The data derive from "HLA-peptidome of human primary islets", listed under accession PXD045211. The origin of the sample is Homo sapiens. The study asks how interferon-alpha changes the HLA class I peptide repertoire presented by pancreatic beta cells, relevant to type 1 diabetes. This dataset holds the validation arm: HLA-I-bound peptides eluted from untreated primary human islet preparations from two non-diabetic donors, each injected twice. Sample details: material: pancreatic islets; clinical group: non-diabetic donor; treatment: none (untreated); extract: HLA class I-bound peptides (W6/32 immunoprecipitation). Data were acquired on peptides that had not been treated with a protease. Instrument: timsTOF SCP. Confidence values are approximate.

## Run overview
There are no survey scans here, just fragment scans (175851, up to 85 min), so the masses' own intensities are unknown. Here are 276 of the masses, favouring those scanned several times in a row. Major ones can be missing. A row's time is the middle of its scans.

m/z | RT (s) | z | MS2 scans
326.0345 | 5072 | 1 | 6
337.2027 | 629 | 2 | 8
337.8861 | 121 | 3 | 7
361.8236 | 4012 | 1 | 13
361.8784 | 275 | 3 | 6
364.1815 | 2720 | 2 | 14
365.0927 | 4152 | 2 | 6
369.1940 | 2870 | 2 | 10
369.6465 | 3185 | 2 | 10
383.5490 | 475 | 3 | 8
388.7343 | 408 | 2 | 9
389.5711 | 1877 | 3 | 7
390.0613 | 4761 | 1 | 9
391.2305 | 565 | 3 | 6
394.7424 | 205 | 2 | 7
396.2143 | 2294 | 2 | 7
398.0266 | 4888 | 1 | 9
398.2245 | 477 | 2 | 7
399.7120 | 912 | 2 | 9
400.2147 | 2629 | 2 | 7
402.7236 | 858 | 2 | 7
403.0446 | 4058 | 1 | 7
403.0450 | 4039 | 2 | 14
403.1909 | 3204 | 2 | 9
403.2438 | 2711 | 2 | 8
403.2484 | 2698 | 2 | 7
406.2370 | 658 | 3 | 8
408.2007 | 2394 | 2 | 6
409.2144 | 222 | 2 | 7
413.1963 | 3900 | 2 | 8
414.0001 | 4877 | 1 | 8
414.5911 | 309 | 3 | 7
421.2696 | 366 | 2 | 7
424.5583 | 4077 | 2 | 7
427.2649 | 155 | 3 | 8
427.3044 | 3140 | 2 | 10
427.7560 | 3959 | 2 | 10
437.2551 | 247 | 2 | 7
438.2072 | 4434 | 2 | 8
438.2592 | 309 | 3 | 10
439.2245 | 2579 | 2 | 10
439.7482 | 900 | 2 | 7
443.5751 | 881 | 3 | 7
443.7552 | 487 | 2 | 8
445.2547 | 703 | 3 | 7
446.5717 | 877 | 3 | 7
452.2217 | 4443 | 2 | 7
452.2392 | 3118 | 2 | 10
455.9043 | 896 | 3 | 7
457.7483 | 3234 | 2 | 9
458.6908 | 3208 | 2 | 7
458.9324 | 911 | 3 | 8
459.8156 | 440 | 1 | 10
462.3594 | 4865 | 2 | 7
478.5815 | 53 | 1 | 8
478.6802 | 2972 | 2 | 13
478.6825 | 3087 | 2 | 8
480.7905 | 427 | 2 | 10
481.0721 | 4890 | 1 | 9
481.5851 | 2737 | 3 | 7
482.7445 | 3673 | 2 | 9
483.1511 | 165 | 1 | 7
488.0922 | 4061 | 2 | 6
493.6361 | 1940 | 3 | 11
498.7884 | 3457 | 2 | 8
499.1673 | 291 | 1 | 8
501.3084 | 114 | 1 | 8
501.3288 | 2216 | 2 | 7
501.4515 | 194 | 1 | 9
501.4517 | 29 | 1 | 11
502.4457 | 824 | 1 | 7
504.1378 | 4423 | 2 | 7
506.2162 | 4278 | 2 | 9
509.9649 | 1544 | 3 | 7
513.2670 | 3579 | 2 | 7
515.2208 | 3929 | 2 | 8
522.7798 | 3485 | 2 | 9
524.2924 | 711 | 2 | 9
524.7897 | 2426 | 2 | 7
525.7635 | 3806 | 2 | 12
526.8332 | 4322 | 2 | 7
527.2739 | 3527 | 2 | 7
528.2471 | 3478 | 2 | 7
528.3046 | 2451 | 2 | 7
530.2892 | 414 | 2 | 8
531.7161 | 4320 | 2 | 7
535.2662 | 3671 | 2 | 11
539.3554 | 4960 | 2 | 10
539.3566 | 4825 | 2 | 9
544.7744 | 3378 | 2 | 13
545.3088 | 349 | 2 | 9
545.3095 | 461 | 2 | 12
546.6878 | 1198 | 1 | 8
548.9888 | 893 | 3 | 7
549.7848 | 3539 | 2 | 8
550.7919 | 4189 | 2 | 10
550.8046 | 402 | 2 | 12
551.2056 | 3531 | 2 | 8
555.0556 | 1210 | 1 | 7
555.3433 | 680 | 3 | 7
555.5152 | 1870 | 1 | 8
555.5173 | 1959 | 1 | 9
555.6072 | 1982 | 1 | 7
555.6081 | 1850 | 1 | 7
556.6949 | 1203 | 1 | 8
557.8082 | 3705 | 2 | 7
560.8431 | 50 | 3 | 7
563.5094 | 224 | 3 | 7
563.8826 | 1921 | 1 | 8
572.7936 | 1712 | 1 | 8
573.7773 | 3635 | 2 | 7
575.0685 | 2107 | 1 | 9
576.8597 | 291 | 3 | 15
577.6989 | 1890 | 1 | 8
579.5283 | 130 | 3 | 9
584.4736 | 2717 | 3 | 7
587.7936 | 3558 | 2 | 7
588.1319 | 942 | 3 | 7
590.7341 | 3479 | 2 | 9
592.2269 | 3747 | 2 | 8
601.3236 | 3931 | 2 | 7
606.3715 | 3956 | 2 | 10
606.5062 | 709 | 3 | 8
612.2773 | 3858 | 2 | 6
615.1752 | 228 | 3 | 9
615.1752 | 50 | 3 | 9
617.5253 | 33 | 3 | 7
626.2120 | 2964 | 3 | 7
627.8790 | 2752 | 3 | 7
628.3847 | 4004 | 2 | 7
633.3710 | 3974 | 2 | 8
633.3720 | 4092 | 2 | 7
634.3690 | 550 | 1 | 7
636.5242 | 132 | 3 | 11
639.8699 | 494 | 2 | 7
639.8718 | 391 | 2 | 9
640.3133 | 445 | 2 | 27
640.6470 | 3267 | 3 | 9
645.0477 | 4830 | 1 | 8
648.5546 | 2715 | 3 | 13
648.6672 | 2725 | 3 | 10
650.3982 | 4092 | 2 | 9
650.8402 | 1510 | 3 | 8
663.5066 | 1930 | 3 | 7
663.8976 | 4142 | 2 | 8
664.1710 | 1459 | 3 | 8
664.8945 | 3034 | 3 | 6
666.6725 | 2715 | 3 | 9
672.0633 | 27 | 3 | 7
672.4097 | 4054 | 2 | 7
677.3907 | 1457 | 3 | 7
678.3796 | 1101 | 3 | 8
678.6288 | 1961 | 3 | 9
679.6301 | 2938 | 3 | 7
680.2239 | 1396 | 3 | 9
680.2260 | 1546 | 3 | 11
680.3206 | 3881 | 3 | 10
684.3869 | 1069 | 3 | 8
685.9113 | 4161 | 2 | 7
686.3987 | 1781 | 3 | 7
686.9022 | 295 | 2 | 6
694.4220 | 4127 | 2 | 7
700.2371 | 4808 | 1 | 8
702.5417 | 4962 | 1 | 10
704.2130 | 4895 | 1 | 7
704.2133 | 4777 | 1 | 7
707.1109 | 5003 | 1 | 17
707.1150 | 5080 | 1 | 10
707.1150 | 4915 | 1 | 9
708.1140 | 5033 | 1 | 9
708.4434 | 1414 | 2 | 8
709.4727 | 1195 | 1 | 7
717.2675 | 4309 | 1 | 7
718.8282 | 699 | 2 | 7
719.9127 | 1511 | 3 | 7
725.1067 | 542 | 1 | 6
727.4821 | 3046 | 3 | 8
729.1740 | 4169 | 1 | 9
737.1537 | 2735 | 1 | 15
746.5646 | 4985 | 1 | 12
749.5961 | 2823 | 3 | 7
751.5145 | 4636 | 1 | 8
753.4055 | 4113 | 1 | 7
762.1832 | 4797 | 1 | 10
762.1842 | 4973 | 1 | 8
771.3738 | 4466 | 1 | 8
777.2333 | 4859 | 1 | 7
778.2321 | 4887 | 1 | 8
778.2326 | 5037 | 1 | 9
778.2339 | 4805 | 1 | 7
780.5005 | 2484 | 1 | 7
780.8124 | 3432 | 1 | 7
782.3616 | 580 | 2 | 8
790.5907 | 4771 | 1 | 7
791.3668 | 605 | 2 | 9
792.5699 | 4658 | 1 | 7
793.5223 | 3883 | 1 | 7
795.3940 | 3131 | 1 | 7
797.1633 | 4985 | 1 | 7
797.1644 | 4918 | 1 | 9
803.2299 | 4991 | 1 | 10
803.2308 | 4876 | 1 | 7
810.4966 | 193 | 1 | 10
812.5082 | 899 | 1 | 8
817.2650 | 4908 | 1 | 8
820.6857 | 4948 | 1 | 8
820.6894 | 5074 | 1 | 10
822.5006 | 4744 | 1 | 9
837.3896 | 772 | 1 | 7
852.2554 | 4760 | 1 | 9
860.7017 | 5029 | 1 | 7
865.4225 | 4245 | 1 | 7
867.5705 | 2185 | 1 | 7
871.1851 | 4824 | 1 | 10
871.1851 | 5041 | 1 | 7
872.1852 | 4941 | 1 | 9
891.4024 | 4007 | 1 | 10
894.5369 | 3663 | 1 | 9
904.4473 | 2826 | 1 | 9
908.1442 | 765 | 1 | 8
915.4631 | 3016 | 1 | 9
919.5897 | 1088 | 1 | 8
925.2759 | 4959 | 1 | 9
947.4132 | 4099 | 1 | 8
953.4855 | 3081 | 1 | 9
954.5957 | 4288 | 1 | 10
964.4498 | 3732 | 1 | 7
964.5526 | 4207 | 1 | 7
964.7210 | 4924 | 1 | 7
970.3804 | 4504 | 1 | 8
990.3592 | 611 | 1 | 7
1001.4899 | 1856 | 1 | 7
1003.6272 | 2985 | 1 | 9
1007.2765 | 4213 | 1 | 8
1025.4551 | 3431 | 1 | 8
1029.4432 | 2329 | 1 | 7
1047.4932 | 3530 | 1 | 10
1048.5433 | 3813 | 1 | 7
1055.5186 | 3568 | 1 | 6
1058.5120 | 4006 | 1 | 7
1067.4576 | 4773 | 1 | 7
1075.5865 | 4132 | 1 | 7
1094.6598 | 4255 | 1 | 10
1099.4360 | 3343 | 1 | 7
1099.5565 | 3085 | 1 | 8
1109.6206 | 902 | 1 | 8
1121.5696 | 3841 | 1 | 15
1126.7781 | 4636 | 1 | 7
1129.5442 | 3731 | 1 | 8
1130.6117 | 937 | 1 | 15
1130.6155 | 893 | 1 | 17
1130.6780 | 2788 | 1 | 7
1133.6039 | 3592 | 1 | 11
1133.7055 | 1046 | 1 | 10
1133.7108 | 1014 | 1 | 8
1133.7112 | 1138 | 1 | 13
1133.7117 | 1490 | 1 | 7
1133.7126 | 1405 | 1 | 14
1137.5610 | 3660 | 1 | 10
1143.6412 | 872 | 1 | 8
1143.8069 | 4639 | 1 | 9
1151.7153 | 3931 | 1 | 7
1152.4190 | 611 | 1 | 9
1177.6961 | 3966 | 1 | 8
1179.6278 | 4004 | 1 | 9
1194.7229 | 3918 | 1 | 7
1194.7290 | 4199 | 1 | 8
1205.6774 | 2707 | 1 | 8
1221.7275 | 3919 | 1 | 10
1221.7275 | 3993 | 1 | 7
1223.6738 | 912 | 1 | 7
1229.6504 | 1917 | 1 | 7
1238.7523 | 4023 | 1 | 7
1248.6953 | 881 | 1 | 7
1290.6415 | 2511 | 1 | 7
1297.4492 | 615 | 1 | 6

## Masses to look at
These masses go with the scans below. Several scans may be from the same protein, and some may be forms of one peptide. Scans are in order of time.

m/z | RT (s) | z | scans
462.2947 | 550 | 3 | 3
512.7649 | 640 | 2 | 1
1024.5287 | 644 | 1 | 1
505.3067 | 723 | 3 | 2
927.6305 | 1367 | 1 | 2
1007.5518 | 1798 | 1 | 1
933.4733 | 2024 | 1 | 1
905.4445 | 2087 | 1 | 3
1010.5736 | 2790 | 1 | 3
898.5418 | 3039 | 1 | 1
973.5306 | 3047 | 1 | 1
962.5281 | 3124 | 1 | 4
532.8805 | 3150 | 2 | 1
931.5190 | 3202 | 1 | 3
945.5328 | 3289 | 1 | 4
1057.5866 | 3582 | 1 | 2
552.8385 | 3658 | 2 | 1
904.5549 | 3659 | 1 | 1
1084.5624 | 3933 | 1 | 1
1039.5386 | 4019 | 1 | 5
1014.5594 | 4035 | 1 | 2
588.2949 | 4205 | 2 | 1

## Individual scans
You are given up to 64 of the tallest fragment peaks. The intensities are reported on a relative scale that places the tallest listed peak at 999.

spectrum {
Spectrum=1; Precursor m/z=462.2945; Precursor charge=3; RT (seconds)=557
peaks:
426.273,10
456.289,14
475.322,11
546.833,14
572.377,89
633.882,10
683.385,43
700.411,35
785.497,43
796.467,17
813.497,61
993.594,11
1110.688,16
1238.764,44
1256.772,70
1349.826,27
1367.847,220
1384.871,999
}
Top hit: KTRISNLPTVKK
Reliability: 99%
Protein: Glutathione S-transferase A1 (GSTA1, P08263) (or a close relative)
Fragment ions:
- y(4), 475.322
- y(5), 572.377
- y(11), 1256.772
- b(6), 700.411
- b(7), 813.497
- b(11), 1238.764
- b(6)-NH3, 683.385
- b(7)-NH3, 796.467
- b(9)-H2O, 993.594
- b(10)-H2O²⁺, 546.833
- a(7), 785.497
- prec-H2O³⁺, 456.289
- prec, 1384.871
- internal PTVK, 426.273

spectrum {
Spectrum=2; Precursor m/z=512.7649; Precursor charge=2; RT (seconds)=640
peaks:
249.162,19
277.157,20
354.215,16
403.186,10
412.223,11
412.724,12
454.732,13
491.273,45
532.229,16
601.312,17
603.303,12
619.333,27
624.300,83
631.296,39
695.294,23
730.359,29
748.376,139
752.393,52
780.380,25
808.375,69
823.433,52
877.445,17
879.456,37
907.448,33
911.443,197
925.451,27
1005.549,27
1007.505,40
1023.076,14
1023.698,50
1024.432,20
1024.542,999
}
Top hit: LYEQHHVV
Reliability: 99%
Protein: Delta(24)-sterol reductase (DHCR24, Q15392)
Fragment ions:
- y(3), 354.215
- y(4), 491.273
- y(5), 619.333
- y(6), 748.376
- y(7), 911.443
- b(2), 277.157
- b(6), 808.375
- b(7), 907.448
- y(6)-H2O, 730.359
- a(2), 249.162
- a(6), 780.380
- a(7), 879.456
- internal QHH, 403.186
- internal EQHH, 532.229

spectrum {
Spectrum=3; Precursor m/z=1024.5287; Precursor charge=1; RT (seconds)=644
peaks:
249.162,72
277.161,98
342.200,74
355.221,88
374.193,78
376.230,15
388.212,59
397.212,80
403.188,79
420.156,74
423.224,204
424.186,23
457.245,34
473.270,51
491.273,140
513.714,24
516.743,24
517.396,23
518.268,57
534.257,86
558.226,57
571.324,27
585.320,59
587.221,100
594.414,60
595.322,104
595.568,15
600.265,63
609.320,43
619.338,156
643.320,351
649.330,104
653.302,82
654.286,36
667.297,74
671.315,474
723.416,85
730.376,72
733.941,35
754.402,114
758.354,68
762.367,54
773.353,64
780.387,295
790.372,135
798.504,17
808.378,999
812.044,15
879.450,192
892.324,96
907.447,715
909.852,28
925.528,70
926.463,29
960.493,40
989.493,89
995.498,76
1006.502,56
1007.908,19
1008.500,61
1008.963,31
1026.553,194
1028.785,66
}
Same neutral mass as scan 2, at another charge and at about the same time. Recurring here: that scan's b(2), b(6), b(7), y(4) and y(5).
Top hit: LYEQHHVV
Reliability: 99%
Protein: Delta(24)-sterol reductase (DHCR24, Q15392)
Fragment ions:
- y(4), 491.273
- y(5), 619.338
- b(2), 277.161
- b(4), 534.257
- b(5), 671.315
- b(6), 808.378
- b(7), 907.447
- y(4)-H2O, 473.270
- y(6)-H2O, 730.376
- b(5)-H2O, 653.302
- b(5)-NH3, 654.286
- b(6)-H2O, 790.372
- a(2), 249.162
- a(5), 643.320
- a(6), 780.387
- a(7), 879.450
- prec-H2O, 1006.502
- internal HHV, 374.193
- internal QHH, 403.188
- internal YEQH, 558.226

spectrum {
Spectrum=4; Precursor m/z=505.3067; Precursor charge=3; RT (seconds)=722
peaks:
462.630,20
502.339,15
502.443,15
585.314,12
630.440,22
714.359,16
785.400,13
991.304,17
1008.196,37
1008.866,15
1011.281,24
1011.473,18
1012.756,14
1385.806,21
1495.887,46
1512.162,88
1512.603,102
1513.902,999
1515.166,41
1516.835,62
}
Top hit: RLWEEAVKARKK
Reliability: 90%
Protein: Vascular endothelial zinc finger 1 (VEZF1, Q14119)
Fragment ions:
- y(4), 502.339
- y(5), 630.440
- b(4), 585.314
- b(5), 714.359
- b(6), 785.400
- prec, 1513.902

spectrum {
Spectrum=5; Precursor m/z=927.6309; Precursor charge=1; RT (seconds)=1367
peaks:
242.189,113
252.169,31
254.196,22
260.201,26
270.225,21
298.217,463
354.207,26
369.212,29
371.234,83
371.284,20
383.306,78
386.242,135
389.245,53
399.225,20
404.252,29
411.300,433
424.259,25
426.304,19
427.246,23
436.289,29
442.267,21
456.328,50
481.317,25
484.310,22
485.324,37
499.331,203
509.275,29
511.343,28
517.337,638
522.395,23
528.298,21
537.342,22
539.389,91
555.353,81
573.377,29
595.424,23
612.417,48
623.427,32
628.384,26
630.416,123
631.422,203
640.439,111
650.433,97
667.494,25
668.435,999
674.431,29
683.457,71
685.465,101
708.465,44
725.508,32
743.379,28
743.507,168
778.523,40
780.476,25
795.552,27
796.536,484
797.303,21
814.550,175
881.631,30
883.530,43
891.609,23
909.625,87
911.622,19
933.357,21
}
Top hit: LALIKEKI
Reliability: 99%
Protein: Glutathione S-transferase A1 (GSTA1, P08263)
Fragment ions:
- y(2), 260.201
- y(3), 389.245
- y(4), 517.337
- y(5), 630.416
- y(6), 743.507
- y(7), 814.550
- b(3), 298.217
- b(4), 411.300
- b(5), 539.389
- b(6), 668.435
- b(7), 796.536
- y(2)-H2O, 242.189
- y(3)-H2O, 371.234
- y(4)-H2O, 499.331
- y(5)-H2O, 612.417
- y(6)-H2O, 725.508
- b(6)-H2O, 650.433
- b(7)-H2O, 778.523
- a(3), 270.225
- a(4), 383.306
- a(6), 640.439
- prec-H2O, 909.625
- internal KEK, 386.242
- internal ALIK, 426.304
- internal LIKE, 484.310

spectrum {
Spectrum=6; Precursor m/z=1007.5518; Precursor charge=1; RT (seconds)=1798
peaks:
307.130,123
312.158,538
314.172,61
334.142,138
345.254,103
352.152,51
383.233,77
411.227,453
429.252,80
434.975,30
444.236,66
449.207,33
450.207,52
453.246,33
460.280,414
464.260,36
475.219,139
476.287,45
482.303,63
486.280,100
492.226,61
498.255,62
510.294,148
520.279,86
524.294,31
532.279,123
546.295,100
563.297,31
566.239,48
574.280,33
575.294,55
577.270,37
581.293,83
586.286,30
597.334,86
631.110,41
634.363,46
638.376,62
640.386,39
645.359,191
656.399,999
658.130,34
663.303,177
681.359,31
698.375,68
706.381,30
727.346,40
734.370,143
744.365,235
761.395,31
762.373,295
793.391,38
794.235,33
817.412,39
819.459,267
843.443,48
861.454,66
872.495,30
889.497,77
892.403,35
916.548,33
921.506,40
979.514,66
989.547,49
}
Top hit: STYPVDVVK
Reliability: 99%
Protein: Mitochondrial basic amino acids transporter (SLC25A29, Q8N8R3)
Fragment ions:
- y(3), 345.254
- y(4), 460.280
- y(6), 656.399
- y(7), 819.459
- b(3), 352.152
- b(4), 449.207
- b(6), 663.303
- b(7), 762.373
- b(8), 861.454
- b(7)-H2O, 744.365
- b(8)-H2O, 843.443
- a(7), 734.370
- prec-H2O, 989.547
- internal PVD, 312.158
- internal VDV, 314.172
- internal PVDV, 411.227
- internal YPVD, 475.219
- internal PVDVV, 510.294

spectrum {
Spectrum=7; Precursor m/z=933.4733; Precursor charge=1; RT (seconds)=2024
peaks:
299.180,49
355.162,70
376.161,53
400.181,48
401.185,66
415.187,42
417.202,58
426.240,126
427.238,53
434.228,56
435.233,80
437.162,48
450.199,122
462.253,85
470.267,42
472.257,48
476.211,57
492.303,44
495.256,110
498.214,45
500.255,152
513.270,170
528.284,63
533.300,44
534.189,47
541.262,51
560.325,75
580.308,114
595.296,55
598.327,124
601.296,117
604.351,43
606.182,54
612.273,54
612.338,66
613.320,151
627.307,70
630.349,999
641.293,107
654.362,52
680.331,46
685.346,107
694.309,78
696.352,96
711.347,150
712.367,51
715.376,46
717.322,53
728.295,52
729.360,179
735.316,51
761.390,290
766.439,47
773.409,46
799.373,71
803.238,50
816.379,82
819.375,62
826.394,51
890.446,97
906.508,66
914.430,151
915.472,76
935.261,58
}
Top hit: TAMPVTQSV
Reliability: 99%
Protein: Vascular endothelial zinc finger 1 (VEZF1, Q14119)
Fragment ions:
- y(4), 434.228
- y(5), 533.300
- y(6), 630.349
- y(7), 761.390
- b(4), 401.185
- b(5), 500.255
- b(6), 601.296
- b(7), 729.360
- b(8), 816.379
- y(4)-NH3, 417.202
- y(6)-H2O, 612.338
- y(6)-NH3, 613.320
- b(7)-H2O, 711.347
- b(8)-NH3, 799.373
- a(5), 472.257
- prec-H2O, 915.472
- internal PVTQ, 426.240
- internal PVTQS, 513.270
- internal PVTQ 13C, 427.238

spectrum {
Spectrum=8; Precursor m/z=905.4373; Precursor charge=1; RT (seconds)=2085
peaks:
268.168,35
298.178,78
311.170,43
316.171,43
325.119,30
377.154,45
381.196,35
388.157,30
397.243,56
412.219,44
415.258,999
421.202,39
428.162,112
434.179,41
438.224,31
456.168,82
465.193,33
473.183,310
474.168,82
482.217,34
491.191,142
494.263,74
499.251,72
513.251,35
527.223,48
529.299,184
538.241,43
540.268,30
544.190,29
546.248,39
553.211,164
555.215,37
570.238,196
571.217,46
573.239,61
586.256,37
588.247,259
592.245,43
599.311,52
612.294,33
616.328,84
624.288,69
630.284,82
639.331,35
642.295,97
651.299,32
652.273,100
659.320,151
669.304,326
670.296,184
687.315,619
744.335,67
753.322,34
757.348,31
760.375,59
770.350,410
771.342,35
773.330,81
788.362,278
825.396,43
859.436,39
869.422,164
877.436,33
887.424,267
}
Top hit: GTMSNPVTV
Reliability: 99%
Protein: Vascular endothelial zinc finger 1 (VEZF1, Q14119)
Fragment ions:
- y(4), 415.258
- y(5), 529.299
- y(6), 616.328
- b(4), 377.154
- b(5), 491.191
- b(6), 588.247
- b(7), 687.315
- b(8), 788.362
- y(4)-H2O, 397.243
- y(6)-NH3, 599.311
- b(5)-H2O, 473.183
- b(5)-NH3, 474.168
- b(6)-H2O, 570.238
- b(6)-NH3, 571.217
- b(7)-H2O, 669.304
- b(7)-NH3, 670.296
- b(8)-H2O, 770.350
- b(8)-NH3, 771.342
- a(7), 659.320
- a(8), 760.375
- prec-H2O, 887.424
- internal PVT, 298.178
- internal NPV, 311.170
- internal NPVT, 412.219

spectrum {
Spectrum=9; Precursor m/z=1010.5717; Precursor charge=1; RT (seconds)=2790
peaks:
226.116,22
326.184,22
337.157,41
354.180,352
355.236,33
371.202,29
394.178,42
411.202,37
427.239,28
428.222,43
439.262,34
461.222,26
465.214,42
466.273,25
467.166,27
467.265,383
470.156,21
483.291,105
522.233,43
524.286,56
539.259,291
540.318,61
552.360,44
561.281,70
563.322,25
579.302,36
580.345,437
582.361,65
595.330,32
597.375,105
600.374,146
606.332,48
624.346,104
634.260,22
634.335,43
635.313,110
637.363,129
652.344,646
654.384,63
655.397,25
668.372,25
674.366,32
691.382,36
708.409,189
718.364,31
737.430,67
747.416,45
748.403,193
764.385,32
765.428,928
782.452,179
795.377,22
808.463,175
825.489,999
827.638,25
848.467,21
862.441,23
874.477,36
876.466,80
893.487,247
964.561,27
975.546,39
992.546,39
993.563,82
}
Top hit: GQPQQLLQV
Reliability: 99%
Protein: Mitochondrial import receptor subunit TOM20 homolog (TOMM20, Q15388)
Fragment ions:
- y(5), 600.374
- y(7), 825.489
- b(4), 411.202
- b(5), 539.259
- b(6), 652.344
- b(7), 765.428
- b(8), 893.487
- y(7)-NH3, 808.463
- b(4)-NH3, 394.178
- b(5)-NH3, 522.233
- b(6)-H2O, 634.335
- b(6)-NH3, 635.313
- b(7)-H2O, 747.416
- b(7)-NH3, 748.403
- b(8)-NH3, 876.466
- a(6), 624.346
- a(7), 737.430
- internal QP, 226.116
- internal QPQ, 354.180
- internal QLL, 355.236
- internal PQQL, 467.265
- internal QQLL, 483.291
- internal PQQLL, 580.345
- internal PQQLLQ, 708.409

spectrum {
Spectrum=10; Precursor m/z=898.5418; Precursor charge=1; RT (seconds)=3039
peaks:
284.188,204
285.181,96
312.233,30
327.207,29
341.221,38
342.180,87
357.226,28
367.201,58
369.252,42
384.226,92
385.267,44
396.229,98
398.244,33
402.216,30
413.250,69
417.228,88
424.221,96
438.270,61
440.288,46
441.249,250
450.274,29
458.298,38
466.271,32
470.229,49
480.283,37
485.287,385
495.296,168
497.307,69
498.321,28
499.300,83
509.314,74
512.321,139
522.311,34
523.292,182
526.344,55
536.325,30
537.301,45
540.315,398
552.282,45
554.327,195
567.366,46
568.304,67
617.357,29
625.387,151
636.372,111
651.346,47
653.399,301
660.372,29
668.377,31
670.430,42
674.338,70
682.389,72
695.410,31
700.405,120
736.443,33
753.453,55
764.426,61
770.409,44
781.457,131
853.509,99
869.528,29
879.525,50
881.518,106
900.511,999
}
Top hit: GVGQVVLQV
Reliability: 95%
Protein: Histone-lysine N-methyltransferase, H3 lysine-79 specific (DOT1L, Q8TEK3)
Fragment ions:
- y(4), 458.298
- b(4), 342.180
- b(5), 441.249
- b(6), 540.315
- b(7), 653.399
- b(8), 781.457
- y(3)-H2O, 341.221
- y(4)-H2O, 440.288
- b(5)-NH3, 424.221
- b(6)-NH3, 523.292
- b(7)-NH3, 636.372
- b(8)-NH3, 764.426
- a(5), 413.250
- a(6), 512.321
- a(8), 753.453
- prec-NH3, 881.518
- internal VVL, 312.233
- internal QVV, 327.207
- internal VGQV, 384.226

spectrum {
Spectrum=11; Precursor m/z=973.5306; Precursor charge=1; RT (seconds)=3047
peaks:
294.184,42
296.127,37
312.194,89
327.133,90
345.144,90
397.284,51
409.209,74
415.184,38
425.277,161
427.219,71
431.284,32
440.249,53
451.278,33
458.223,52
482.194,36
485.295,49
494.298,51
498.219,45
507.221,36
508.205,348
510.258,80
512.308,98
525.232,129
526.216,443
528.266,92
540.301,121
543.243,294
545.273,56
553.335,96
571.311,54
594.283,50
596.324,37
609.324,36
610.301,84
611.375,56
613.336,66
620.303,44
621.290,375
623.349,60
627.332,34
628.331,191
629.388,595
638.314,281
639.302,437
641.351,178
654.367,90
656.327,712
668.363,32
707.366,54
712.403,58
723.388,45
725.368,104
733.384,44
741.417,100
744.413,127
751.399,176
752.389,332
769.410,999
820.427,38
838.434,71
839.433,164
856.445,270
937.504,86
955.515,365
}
Top hit: QTDPTLLSV
Reliability: 99%
Protein: Signal recognition particle receptor subunit beta (SRPRB, Q9Y5M8)
Fragment ions:
- y(4), 431.284
- y(6), 629.388
- y(7), 744.413
- b(3), 345.144
- b(5), 543.243
- b(6), 656.327
- b(7), 769.410
- b(8), 856.445
- y(6)-H2O, 611.375
- b(5)-H2O, 525.232
- b(5)-NH3, 526.216
- b(6)-H2O, 638.314
- b(6)-NH3, 639.302
- b(7)-H2O, 751.399
- b(7)-NH3, 752.389
- b(8)-H2O, 838.434
- a(6), 628.331
- a(7), 741.417
- prec-H2O, 955.515
- internal PTL-H2O, 294.184
- internal PTL, 312.194
- internal TDPT, 415.184
- internal PTLL, 425.277
- internal DPTL, 427.219
- internal PTLLS, 512.308

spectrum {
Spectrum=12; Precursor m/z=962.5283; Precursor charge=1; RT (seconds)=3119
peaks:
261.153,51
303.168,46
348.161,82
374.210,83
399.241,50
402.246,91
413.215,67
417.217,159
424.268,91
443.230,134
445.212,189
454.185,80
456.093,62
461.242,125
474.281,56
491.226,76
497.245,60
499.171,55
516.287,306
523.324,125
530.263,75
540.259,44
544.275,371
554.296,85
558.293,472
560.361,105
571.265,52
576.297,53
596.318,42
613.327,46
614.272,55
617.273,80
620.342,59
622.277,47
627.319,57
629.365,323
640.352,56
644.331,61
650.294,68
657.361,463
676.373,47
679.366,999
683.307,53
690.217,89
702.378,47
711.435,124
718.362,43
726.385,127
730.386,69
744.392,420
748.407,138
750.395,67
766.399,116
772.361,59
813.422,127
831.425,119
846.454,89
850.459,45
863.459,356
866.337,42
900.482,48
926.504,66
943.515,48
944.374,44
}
Top hit: VPSPYLSSL
Reliability: 99%
Protein: INO80 complex subunit E (INO80E, Q8NBZ0)
Fragment ions:
- y(6), 679.366
- y(7), 766.399
- y(8), 863.459
- b(5), 544.275
- b(6), 657.361
- b(7), 744.392
- b(8), 831.425
- b(7)-H2O, 726.385
- b(8)-H2O, 813.422
- a(5), 516.287
- a(6), 629.365
- internal SPY, 348.161
- internal PYL, 374.210
- internal PSPY, 445.212
- internal SPYL, 461.242
- internal PSPYL, 558.293

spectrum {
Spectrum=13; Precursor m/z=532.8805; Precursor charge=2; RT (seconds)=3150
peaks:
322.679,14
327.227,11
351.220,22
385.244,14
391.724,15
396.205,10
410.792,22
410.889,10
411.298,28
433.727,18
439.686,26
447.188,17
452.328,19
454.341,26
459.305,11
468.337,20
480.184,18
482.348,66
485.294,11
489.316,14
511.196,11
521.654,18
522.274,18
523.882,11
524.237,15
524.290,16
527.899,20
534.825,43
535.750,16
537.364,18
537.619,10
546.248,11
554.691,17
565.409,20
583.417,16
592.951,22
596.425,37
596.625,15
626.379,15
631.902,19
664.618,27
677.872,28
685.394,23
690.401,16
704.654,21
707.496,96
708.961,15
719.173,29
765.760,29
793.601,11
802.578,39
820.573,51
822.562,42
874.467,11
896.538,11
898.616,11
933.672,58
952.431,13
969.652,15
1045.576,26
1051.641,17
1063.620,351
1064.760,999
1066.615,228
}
Top hit: RLLVPKLLL
Reliability: 90%
Protein: Mitochondrial basic amino acids transporter (SLC25A29, Q8N8R3)
Fragment ions:
- y(5), 583.417
- b(4), 482.348
- b(6), 707.496
- b(7), 820.573
- b(7)²⁺, 410.792
- b(8), 933.672
- b(7)-H2O, 802.578
- prec-H2O²⁺, 523.882
- prec, 1064.760

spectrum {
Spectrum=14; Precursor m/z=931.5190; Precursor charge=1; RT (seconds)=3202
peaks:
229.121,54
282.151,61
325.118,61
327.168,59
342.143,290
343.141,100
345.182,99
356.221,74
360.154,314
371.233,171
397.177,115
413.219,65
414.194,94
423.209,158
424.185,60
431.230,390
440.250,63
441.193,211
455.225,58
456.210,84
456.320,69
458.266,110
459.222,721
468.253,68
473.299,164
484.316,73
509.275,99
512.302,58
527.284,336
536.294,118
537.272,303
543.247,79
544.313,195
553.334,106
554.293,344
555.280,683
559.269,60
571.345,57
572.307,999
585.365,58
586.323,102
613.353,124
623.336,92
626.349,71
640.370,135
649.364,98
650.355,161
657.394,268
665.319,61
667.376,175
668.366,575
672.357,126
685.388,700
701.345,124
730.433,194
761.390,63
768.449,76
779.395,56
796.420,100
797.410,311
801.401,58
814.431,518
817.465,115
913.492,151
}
Top hit: NSTGVLLEV
Reliability: 99%
Protein: Bromodomain-containing protein 8 (BRD8, Q9H0E9)
Fragment ions:
- y(4), 473.299
- y(7), 730.433
- y(8), 817.465
- b(4), 360.154
- b(5), 459.222
- b(6), 572.307
- b(7), 685.388
- b(8), 814.431
- y(2)-H2O, 229.121
- b(4)-H2O, 342.143
- b(6)-H2O, 554.293
- b(6)-NH3, 555.280
- b(7)-H2O, 667.376
- b(7)-NH3, 668.366
- b(8)-H2O, 796.420
- b(8)-NH3, 797.410
- a(5), 431.230
- a(6), 544.313
- a(7), 657.394
- prec-H2O, 913.492
- internal STGV, 345.182
- internal LLE, 356.221
- internal TGVL, 371.233
- b(4)-H2O 13C, 343.141

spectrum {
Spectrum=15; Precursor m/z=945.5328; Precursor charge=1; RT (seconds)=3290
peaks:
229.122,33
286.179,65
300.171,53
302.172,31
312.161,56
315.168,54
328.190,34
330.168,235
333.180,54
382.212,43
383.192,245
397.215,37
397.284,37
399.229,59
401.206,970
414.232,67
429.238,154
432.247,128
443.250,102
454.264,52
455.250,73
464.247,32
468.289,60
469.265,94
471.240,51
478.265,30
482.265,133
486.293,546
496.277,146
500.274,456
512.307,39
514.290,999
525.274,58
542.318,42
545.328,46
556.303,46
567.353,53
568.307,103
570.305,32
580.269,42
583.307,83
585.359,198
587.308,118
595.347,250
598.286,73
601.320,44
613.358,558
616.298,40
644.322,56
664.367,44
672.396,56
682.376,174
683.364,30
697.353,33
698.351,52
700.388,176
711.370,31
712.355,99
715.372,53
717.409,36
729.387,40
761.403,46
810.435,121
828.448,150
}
Top hit: ALTDIVSQV
Reliability: 70%
Could also be: LSEALVSQV, 30%
The fragments do not clearly separate these candidates.
Protein: Serine/threonine-protein kinase PAK 6 (PAK6, Q9NQU5), if the peptide is right
Fragment ions for the leading candidate:
- y(3), 333.180
- y(4), 432.247
- y(5), 545.328
- y(7), 761.403
- b(3), 286.179
- b(4), 401.206
- b(5), 514.290
- b(6), 613.358
- b(7), 700.388
- b(8), 828.448
- y(3)-H2O, 315.168
- y(4)-H2O, 414.232
- b(4)-H2O, 383.192
- b(5)-H2O, 496.277
- b(6)-H2O, 595.347
- b(7)-H2O, 682.376
- b(8)-H2O, 810.435
- a(5), 486.293
- a(6), 585.359
- a(7), 672.396
- internal DI, 229.122
- internal LTD-H2O, 312.161
- internal DIV, 328.190
- internal LTD, 330.168
- internal TDIV, 429.238
- internal LTDI, 443.250

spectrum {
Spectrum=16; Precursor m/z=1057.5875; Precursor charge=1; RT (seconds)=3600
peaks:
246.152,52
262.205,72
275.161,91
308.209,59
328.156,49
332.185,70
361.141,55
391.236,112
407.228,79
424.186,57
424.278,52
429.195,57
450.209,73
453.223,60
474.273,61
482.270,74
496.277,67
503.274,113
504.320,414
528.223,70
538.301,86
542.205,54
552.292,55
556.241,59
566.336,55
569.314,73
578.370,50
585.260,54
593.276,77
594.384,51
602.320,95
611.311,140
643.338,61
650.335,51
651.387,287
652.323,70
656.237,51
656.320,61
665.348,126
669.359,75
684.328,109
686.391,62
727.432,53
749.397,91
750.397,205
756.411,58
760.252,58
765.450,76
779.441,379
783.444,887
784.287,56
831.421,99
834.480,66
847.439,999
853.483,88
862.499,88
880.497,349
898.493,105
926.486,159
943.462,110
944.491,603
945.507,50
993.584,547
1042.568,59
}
Top hit: LPPPVFQM(+15.99)L
Reliability: 99%
Protein: Mitochondrial import receptor subunit TOM20 homolog (TOMM20, Q15388)
Fragment ions:
- y(6), 750.397
- y(7), 847.439
- y(8), 944.491
- b(5), 504.320
- b(6), 651.387
- b(7), 779.441
- b(8), 926.486
- y(6)-CH4SO, 686.391
- y(7)-CH4SO, 783.444
- y(8)-CH4SO, 880.497
- a(8), 898.493
- prec-CH4SO, 993.584
- internal PPPV, 391.236
- internal PPPVF, 538.301
- internal PPVFQ, 569.314
- y(8) 13C, 945.507

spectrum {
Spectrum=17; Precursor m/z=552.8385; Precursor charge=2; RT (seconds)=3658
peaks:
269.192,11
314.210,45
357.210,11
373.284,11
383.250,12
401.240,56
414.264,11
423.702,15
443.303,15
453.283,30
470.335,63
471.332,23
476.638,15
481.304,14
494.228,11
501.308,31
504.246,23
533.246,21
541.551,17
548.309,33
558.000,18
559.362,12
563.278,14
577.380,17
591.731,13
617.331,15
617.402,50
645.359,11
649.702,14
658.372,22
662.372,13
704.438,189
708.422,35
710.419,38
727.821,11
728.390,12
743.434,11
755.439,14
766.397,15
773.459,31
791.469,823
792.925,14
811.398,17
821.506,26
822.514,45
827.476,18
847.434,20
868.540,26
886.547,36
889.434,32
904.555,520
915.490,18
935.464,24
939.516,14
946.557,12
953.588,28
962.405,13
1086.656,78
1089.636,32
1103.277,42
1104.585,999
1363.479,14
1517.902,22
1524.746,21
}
Top hit: SLISSFPLLK
Reliability: 99%
Protein: Glutathione S-transferase A1 (GSTA1, P08263) (or a close relative)
Fragment ions:
- y(3), 373.284
- y(4), 470.335
- y(5), 617.402
- y(6), 704.438
- y(7), 791.469
- y(8), 904.555
- b(3), 314.210
- b(4), 401.240
- y(7)-H2O, 773.459
- y(8)-H2O, 886.547
- b(6)-H2O, 617.331
- b(8)-H2O, 827.476
- y(4) 13C, 471.332

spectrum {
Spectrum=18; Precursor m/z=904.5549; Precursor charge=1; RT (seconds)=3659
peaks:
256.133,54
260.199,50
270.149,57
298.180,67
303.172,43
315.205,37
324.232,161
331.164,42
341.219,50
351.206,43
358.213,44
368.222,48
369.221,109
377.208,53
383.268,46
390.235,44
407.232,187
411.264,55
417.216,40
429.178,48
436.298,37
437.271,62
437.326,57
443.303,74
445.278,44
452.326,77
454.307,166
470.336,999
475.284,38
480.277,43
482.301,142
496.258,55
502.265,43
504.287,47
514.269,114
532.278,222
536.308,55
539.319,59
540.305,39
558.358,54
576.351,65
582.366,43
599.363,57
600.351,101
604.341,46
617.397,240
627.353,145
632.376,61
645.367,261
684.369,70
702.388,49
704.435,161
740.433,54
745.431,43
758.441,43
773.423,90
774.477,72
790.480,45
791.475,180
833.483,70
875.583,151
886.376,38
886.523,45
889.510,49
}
Relative to scan 17, this peptide measures about 200.11 Da lighter. Shared peaks include that scan's y(4), y(5), y(6) and y(7).
Top hit: ISSFPLLK
Reliability: 99%
Protein: Glutathione S-transferase A1 (GSTA1, P08263) (or a close relative)
Fragment ions:
- y(2), 260.199
- y(4), 470.336
- y(5), 617.397
- y(6), 704.435
- y(7), 791.475
- b(5), 532.278
- b(6), 645.367
- b(7), 758.441
- y(4)-H2O, 452.326
- b(4)-H2O, 417.216
- b(5)-H2O, 514.269
- b(6)-H2O, 627.353
- b(7)-H2O, 740.433
- a(5), 504.287
- prec-H2O, 886.523
- internal PLL, 324.232
- internal FPL, 358.213
Probable co-eluting peptide: APSLLYGAL, 1+, precursor 904.52. Ions: b(3) 256.133, b(4) 369.221, b(5) 482.301, y(5) 536.308, b(7) 702.388, b(8) 773.423, y(8) 833.483

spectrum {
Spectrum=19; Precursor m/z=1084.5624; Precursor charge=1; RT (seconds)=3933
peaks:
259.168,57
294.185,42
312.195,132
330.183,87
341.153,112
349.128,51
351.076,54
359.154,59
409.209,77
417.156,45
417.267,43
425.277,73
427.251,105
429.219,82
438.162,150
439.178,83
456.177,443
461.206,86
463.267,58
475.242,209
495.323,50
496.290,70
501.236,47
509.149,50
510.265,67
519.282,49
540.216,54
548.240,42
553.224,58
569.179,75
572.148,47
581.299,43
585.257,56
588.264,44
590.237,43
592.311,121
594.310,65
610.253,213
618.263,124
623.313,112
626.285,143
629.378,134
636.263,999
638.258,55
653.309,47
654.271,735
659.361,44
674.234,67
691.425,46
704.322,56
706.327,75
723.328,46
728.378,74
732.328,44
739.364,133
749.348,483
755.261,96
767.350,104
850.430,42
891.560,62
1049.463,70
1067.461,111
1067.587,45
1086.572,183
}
Against scan 11, this peptide measures about 111.03 Da heavier. Recurring here: scan 11's y(6). Shifted by that mass: that scan's b(3) to 456.177 (b(4) here), b(5) to 654.271 (b(6) here), b(6) to 767.350 (b(7) here).
Top hit: (-17.03)-QQTDPTLLSV
Reliability: 95%
Protein: Signal recognition particle receptor subunit beta (SRPRB, Q9Y5M8)
Fragment ions:
- y(6), 629.378
- b(3), 341.153
- b(4), 456.177
- b(5), 553.224
- b(6), 654.271
- b(7), 767.350
- b(6)-H2O, 636.263
- b(7)-H2O, 749.348
- a(6), 626.285
- a(7), 739.364
- internal PTL-H2O, 294.185
- internal PTL, 312.195
- internal PTLL, 425.277

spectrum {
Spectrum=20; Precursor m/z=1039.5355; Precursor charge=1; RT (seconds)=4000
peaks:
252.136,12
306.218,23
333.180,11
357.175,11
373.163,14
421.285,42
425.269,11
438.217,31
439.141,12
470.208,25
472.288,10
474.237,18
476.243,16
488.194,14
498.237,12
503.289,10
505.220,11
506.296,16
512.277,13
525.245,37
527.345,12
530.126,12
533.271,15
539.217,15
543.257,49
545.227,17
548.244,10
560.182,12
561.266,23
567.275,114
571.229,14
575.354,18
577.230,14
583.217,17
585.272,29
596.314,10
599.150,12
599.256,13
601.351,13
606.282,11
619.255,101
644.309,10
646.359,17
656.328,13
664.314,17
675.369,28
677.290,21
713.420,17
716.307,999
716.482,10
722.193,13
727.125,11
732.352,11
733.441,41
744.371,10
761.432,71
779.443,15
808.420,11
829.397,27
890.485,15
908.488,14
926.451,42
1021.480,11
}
Top hit: LPLPPGWEM
Reliability: 99%
Protein: WW domain-containing transcription regulator protein 1 (WWTR1, Q9GZV5)
Fragment ions:
- y(5), 619.255
- y(6), 716.307
- y(7), 829.397
- y(8), 926.451
- b(4), 421.285
- b(6), 575.354
- b(7), 761.432
- b(8), 890.485
- a(7), 733.441
- internal PPG, 252.136
- internal PPGW, 438.217
- internal PGWE, 470.208

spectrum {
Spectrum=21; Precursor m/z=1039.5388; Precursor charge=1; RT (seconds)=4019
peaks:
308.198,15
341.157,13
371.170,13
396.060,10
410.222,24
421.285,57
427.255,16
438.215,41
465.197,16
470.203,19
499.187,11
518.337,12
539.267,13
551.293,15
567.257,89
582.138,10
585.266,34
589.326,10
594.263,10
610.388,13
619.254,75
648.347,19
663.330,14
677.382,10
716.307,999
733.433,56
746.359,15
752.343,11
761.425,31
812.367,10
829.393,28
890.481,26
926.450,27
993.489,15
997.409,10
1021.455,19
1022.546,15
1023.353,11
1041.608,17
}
The same precursor as scan 20 and at about the same time. Shared peaks include scan 20's b(4), b(7), b(8), y(5), y(6), y(7) and y(8).
Top hit: LPLPPGWEM
Reliability: 99%
Protein: WW domain-containing transcription regulator protein 1 (WWTR1, Q9GZV5)
Fragment ions:
- y(3), 465.197
- y(5), 619.254
- y(6), 716.307
- y(7), 829.393
- y(8), 926.450
- b(4), 421.285
- b(5), 518.337
- b(7), 761.425
- b(8), 890.481
- a(7), 733.433
- internal PLP, 308.198
- internal PGW, 341.157
- internal PPGW, 438.215
- internal PGWE, 470.203
- internal PPGWE, 567.257
- internal PLPPGW, 648.347

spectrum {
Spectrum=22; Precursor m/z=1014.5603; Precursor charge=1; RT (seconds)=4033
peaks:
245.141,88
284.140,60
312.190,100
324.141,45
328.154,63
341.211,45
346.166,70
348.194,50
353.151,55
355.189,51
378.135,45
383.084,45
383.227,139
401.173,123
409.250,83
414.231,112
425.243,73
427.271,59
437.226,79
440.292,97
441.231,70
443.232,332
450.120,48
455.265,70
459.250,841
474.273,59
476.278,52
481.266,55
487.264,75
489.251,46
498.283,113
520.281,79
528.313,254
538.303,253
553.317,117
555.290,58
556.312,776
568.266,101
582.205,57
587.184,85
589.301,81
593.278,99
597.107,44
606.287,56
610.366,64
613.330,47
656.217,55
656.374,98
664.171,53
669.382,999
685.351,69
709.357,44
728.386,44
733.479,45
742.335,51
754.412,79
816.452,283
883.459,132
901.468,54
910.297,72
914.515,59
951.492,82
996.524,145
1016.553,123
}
Top hit: TPFPLPTEL
Reliability: 99%
Protein: UPF0606 protein KIAA1549 (KIAA1549, Q9HCM3)
Fragment ions:
- y(4), 459.250
- y(6), 669.382
- y(7), 816.452
- b(4), 443.232
- b(5), 556.312
- b(7), 754.412
- b(8), 883.459
- y(4)-H2O, 441.231
- b(5)-H2O, 538.303
- a(5), 528.313
- prec-H2O, 996.524
- internal LPT, 312.190
- internal PTE, 328.154
- internal PLPT, 409.250
- internal PFPL, 455.265

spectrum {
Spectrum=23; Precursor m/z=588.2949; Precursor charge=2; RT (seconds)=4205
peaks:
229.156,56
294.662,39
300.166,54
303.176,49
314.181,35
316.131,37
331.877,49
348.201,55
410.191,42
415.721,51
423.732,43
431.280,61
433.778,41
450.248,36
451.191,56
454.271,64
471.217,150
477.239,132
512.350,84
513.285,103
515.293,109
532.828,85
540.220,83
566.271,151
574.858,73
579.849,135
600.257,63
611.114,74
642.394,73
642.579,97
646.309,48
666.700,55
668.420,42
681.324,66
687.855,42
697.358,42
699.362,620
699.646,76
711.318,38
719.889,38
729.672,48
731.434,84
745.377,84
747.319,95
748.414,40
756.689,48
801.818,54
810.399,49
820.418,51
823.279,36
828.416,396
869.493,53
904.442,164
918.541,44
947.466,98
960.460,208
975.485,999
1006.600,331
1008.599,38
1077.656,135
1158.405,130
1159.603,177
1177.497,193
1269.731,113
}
Top hit: SLFEWFHPL
Reliability: 90%
Protein: Plasma alpha-L-fucosidase (FUCA2, Q9BTY2)
Fragment ions:
- y(2), 229.156
- y(4), 513.285
- y(5), 699.362
- y(6), 828.416
- y(7), 975.485
- b(3), 348.201
- b(4), 477.239
- b(6), 810.399
- b(7), 947.466
- internal WFH, 471.217
- internal EWFH, 600.257

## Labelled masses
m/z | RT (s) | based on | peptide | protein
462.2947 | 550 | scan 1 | KTRISNLPTVKK | GSTA1 (or a close relative)
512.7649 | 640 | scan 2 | LYEQHHVV | DHCR24
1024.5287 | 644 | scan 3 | LYEQHHVV | DHCR24
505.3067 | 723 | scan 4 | RLWEEAVKARKK | VEZF1
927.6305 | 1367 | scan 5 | LALIKEKI | GSTA1
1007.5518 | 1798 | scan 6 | STYPVDVVK | SLC25A29
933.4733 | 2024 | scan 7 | TAMPVTQSV | VEZF1
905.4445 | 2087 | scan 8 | GTMSNPVTV | VEZF1
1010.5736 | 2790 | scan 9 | GQPQQLLQV | TOMM20
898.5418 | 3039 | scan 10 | GVGQVVLQV | DOT1L
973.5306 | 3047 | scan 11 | QTDPTLLSV | SRPRB
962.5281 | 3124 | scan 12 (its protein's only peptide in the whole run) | VPSPYLSSL | INO80E (rests on one peptide)
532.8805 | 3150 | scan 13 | RLLVPKLLL | SLC25A29
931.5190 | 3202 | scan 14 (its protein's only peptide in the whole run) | NSTGVLLEV | BRD8 (rests on one peptide)
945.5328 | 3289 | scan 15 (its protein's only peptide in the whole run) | ALTDIVSQV (uncertain) | PAK6, if the peptide is right (rests on one peptide)
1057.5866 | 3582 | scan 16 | LPPPVFQM(+15.99)L | TOMM20
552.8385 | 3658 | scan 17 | SLISSFPLLK | GSTA1 (or a close relative)
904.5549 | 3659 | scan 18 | ISSFPLLK | GSTA1 (or a close relative)
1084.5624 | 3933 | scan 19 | (-17.03)-QQTDPTLLSV | SRPRB
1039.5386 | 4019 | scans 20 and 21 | LPLPPGWEM | WWTR1
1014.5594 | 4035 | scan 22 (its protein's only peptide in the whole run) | TPFPLPTEL | KIAA1549 (rests on one peptide)
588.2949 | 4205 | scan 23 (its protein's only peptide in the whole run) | SLFEWFHPL | FUCA2 (rests on one peptide)

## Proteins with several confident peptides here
- Scans 1, 5, 17 and 18: 4 peptides of Glutathione S-transferase A1 (GSTA1, P08263). These scans cover residues 121-128, 173-182 and 185-196 of its 222 residues. 3 of the peptides could also come from a close relative.
- Scans 4, 7 and 8: 3 peptides of Vascular endothelial zinc finger 1 (VEZF1, Q14119). These scans cover residues 155-163, 368-379 and 410-418 of its 521 residues.
- Scans 6 and 13: 2 peptides of Mitochondrial basic amino acids transporter (SLC25A29, Q8N8R3). These scans cover residues 186-194 and 206-214 of its 303 residues.
- Scans 9 and 16: 2 peptides of Mitochondrial import receptor subunit TOM20 homolog (TOMM20, Q15388). These scans cover residues 101-109 and 114-122 of its 145 residues.
- Scans 11 and 19: 2 peptides of Signal recognition particle receptor subunit beta (SRPRB, Q9Y5M8). These scans cover residues 31-40 of its 271 residues.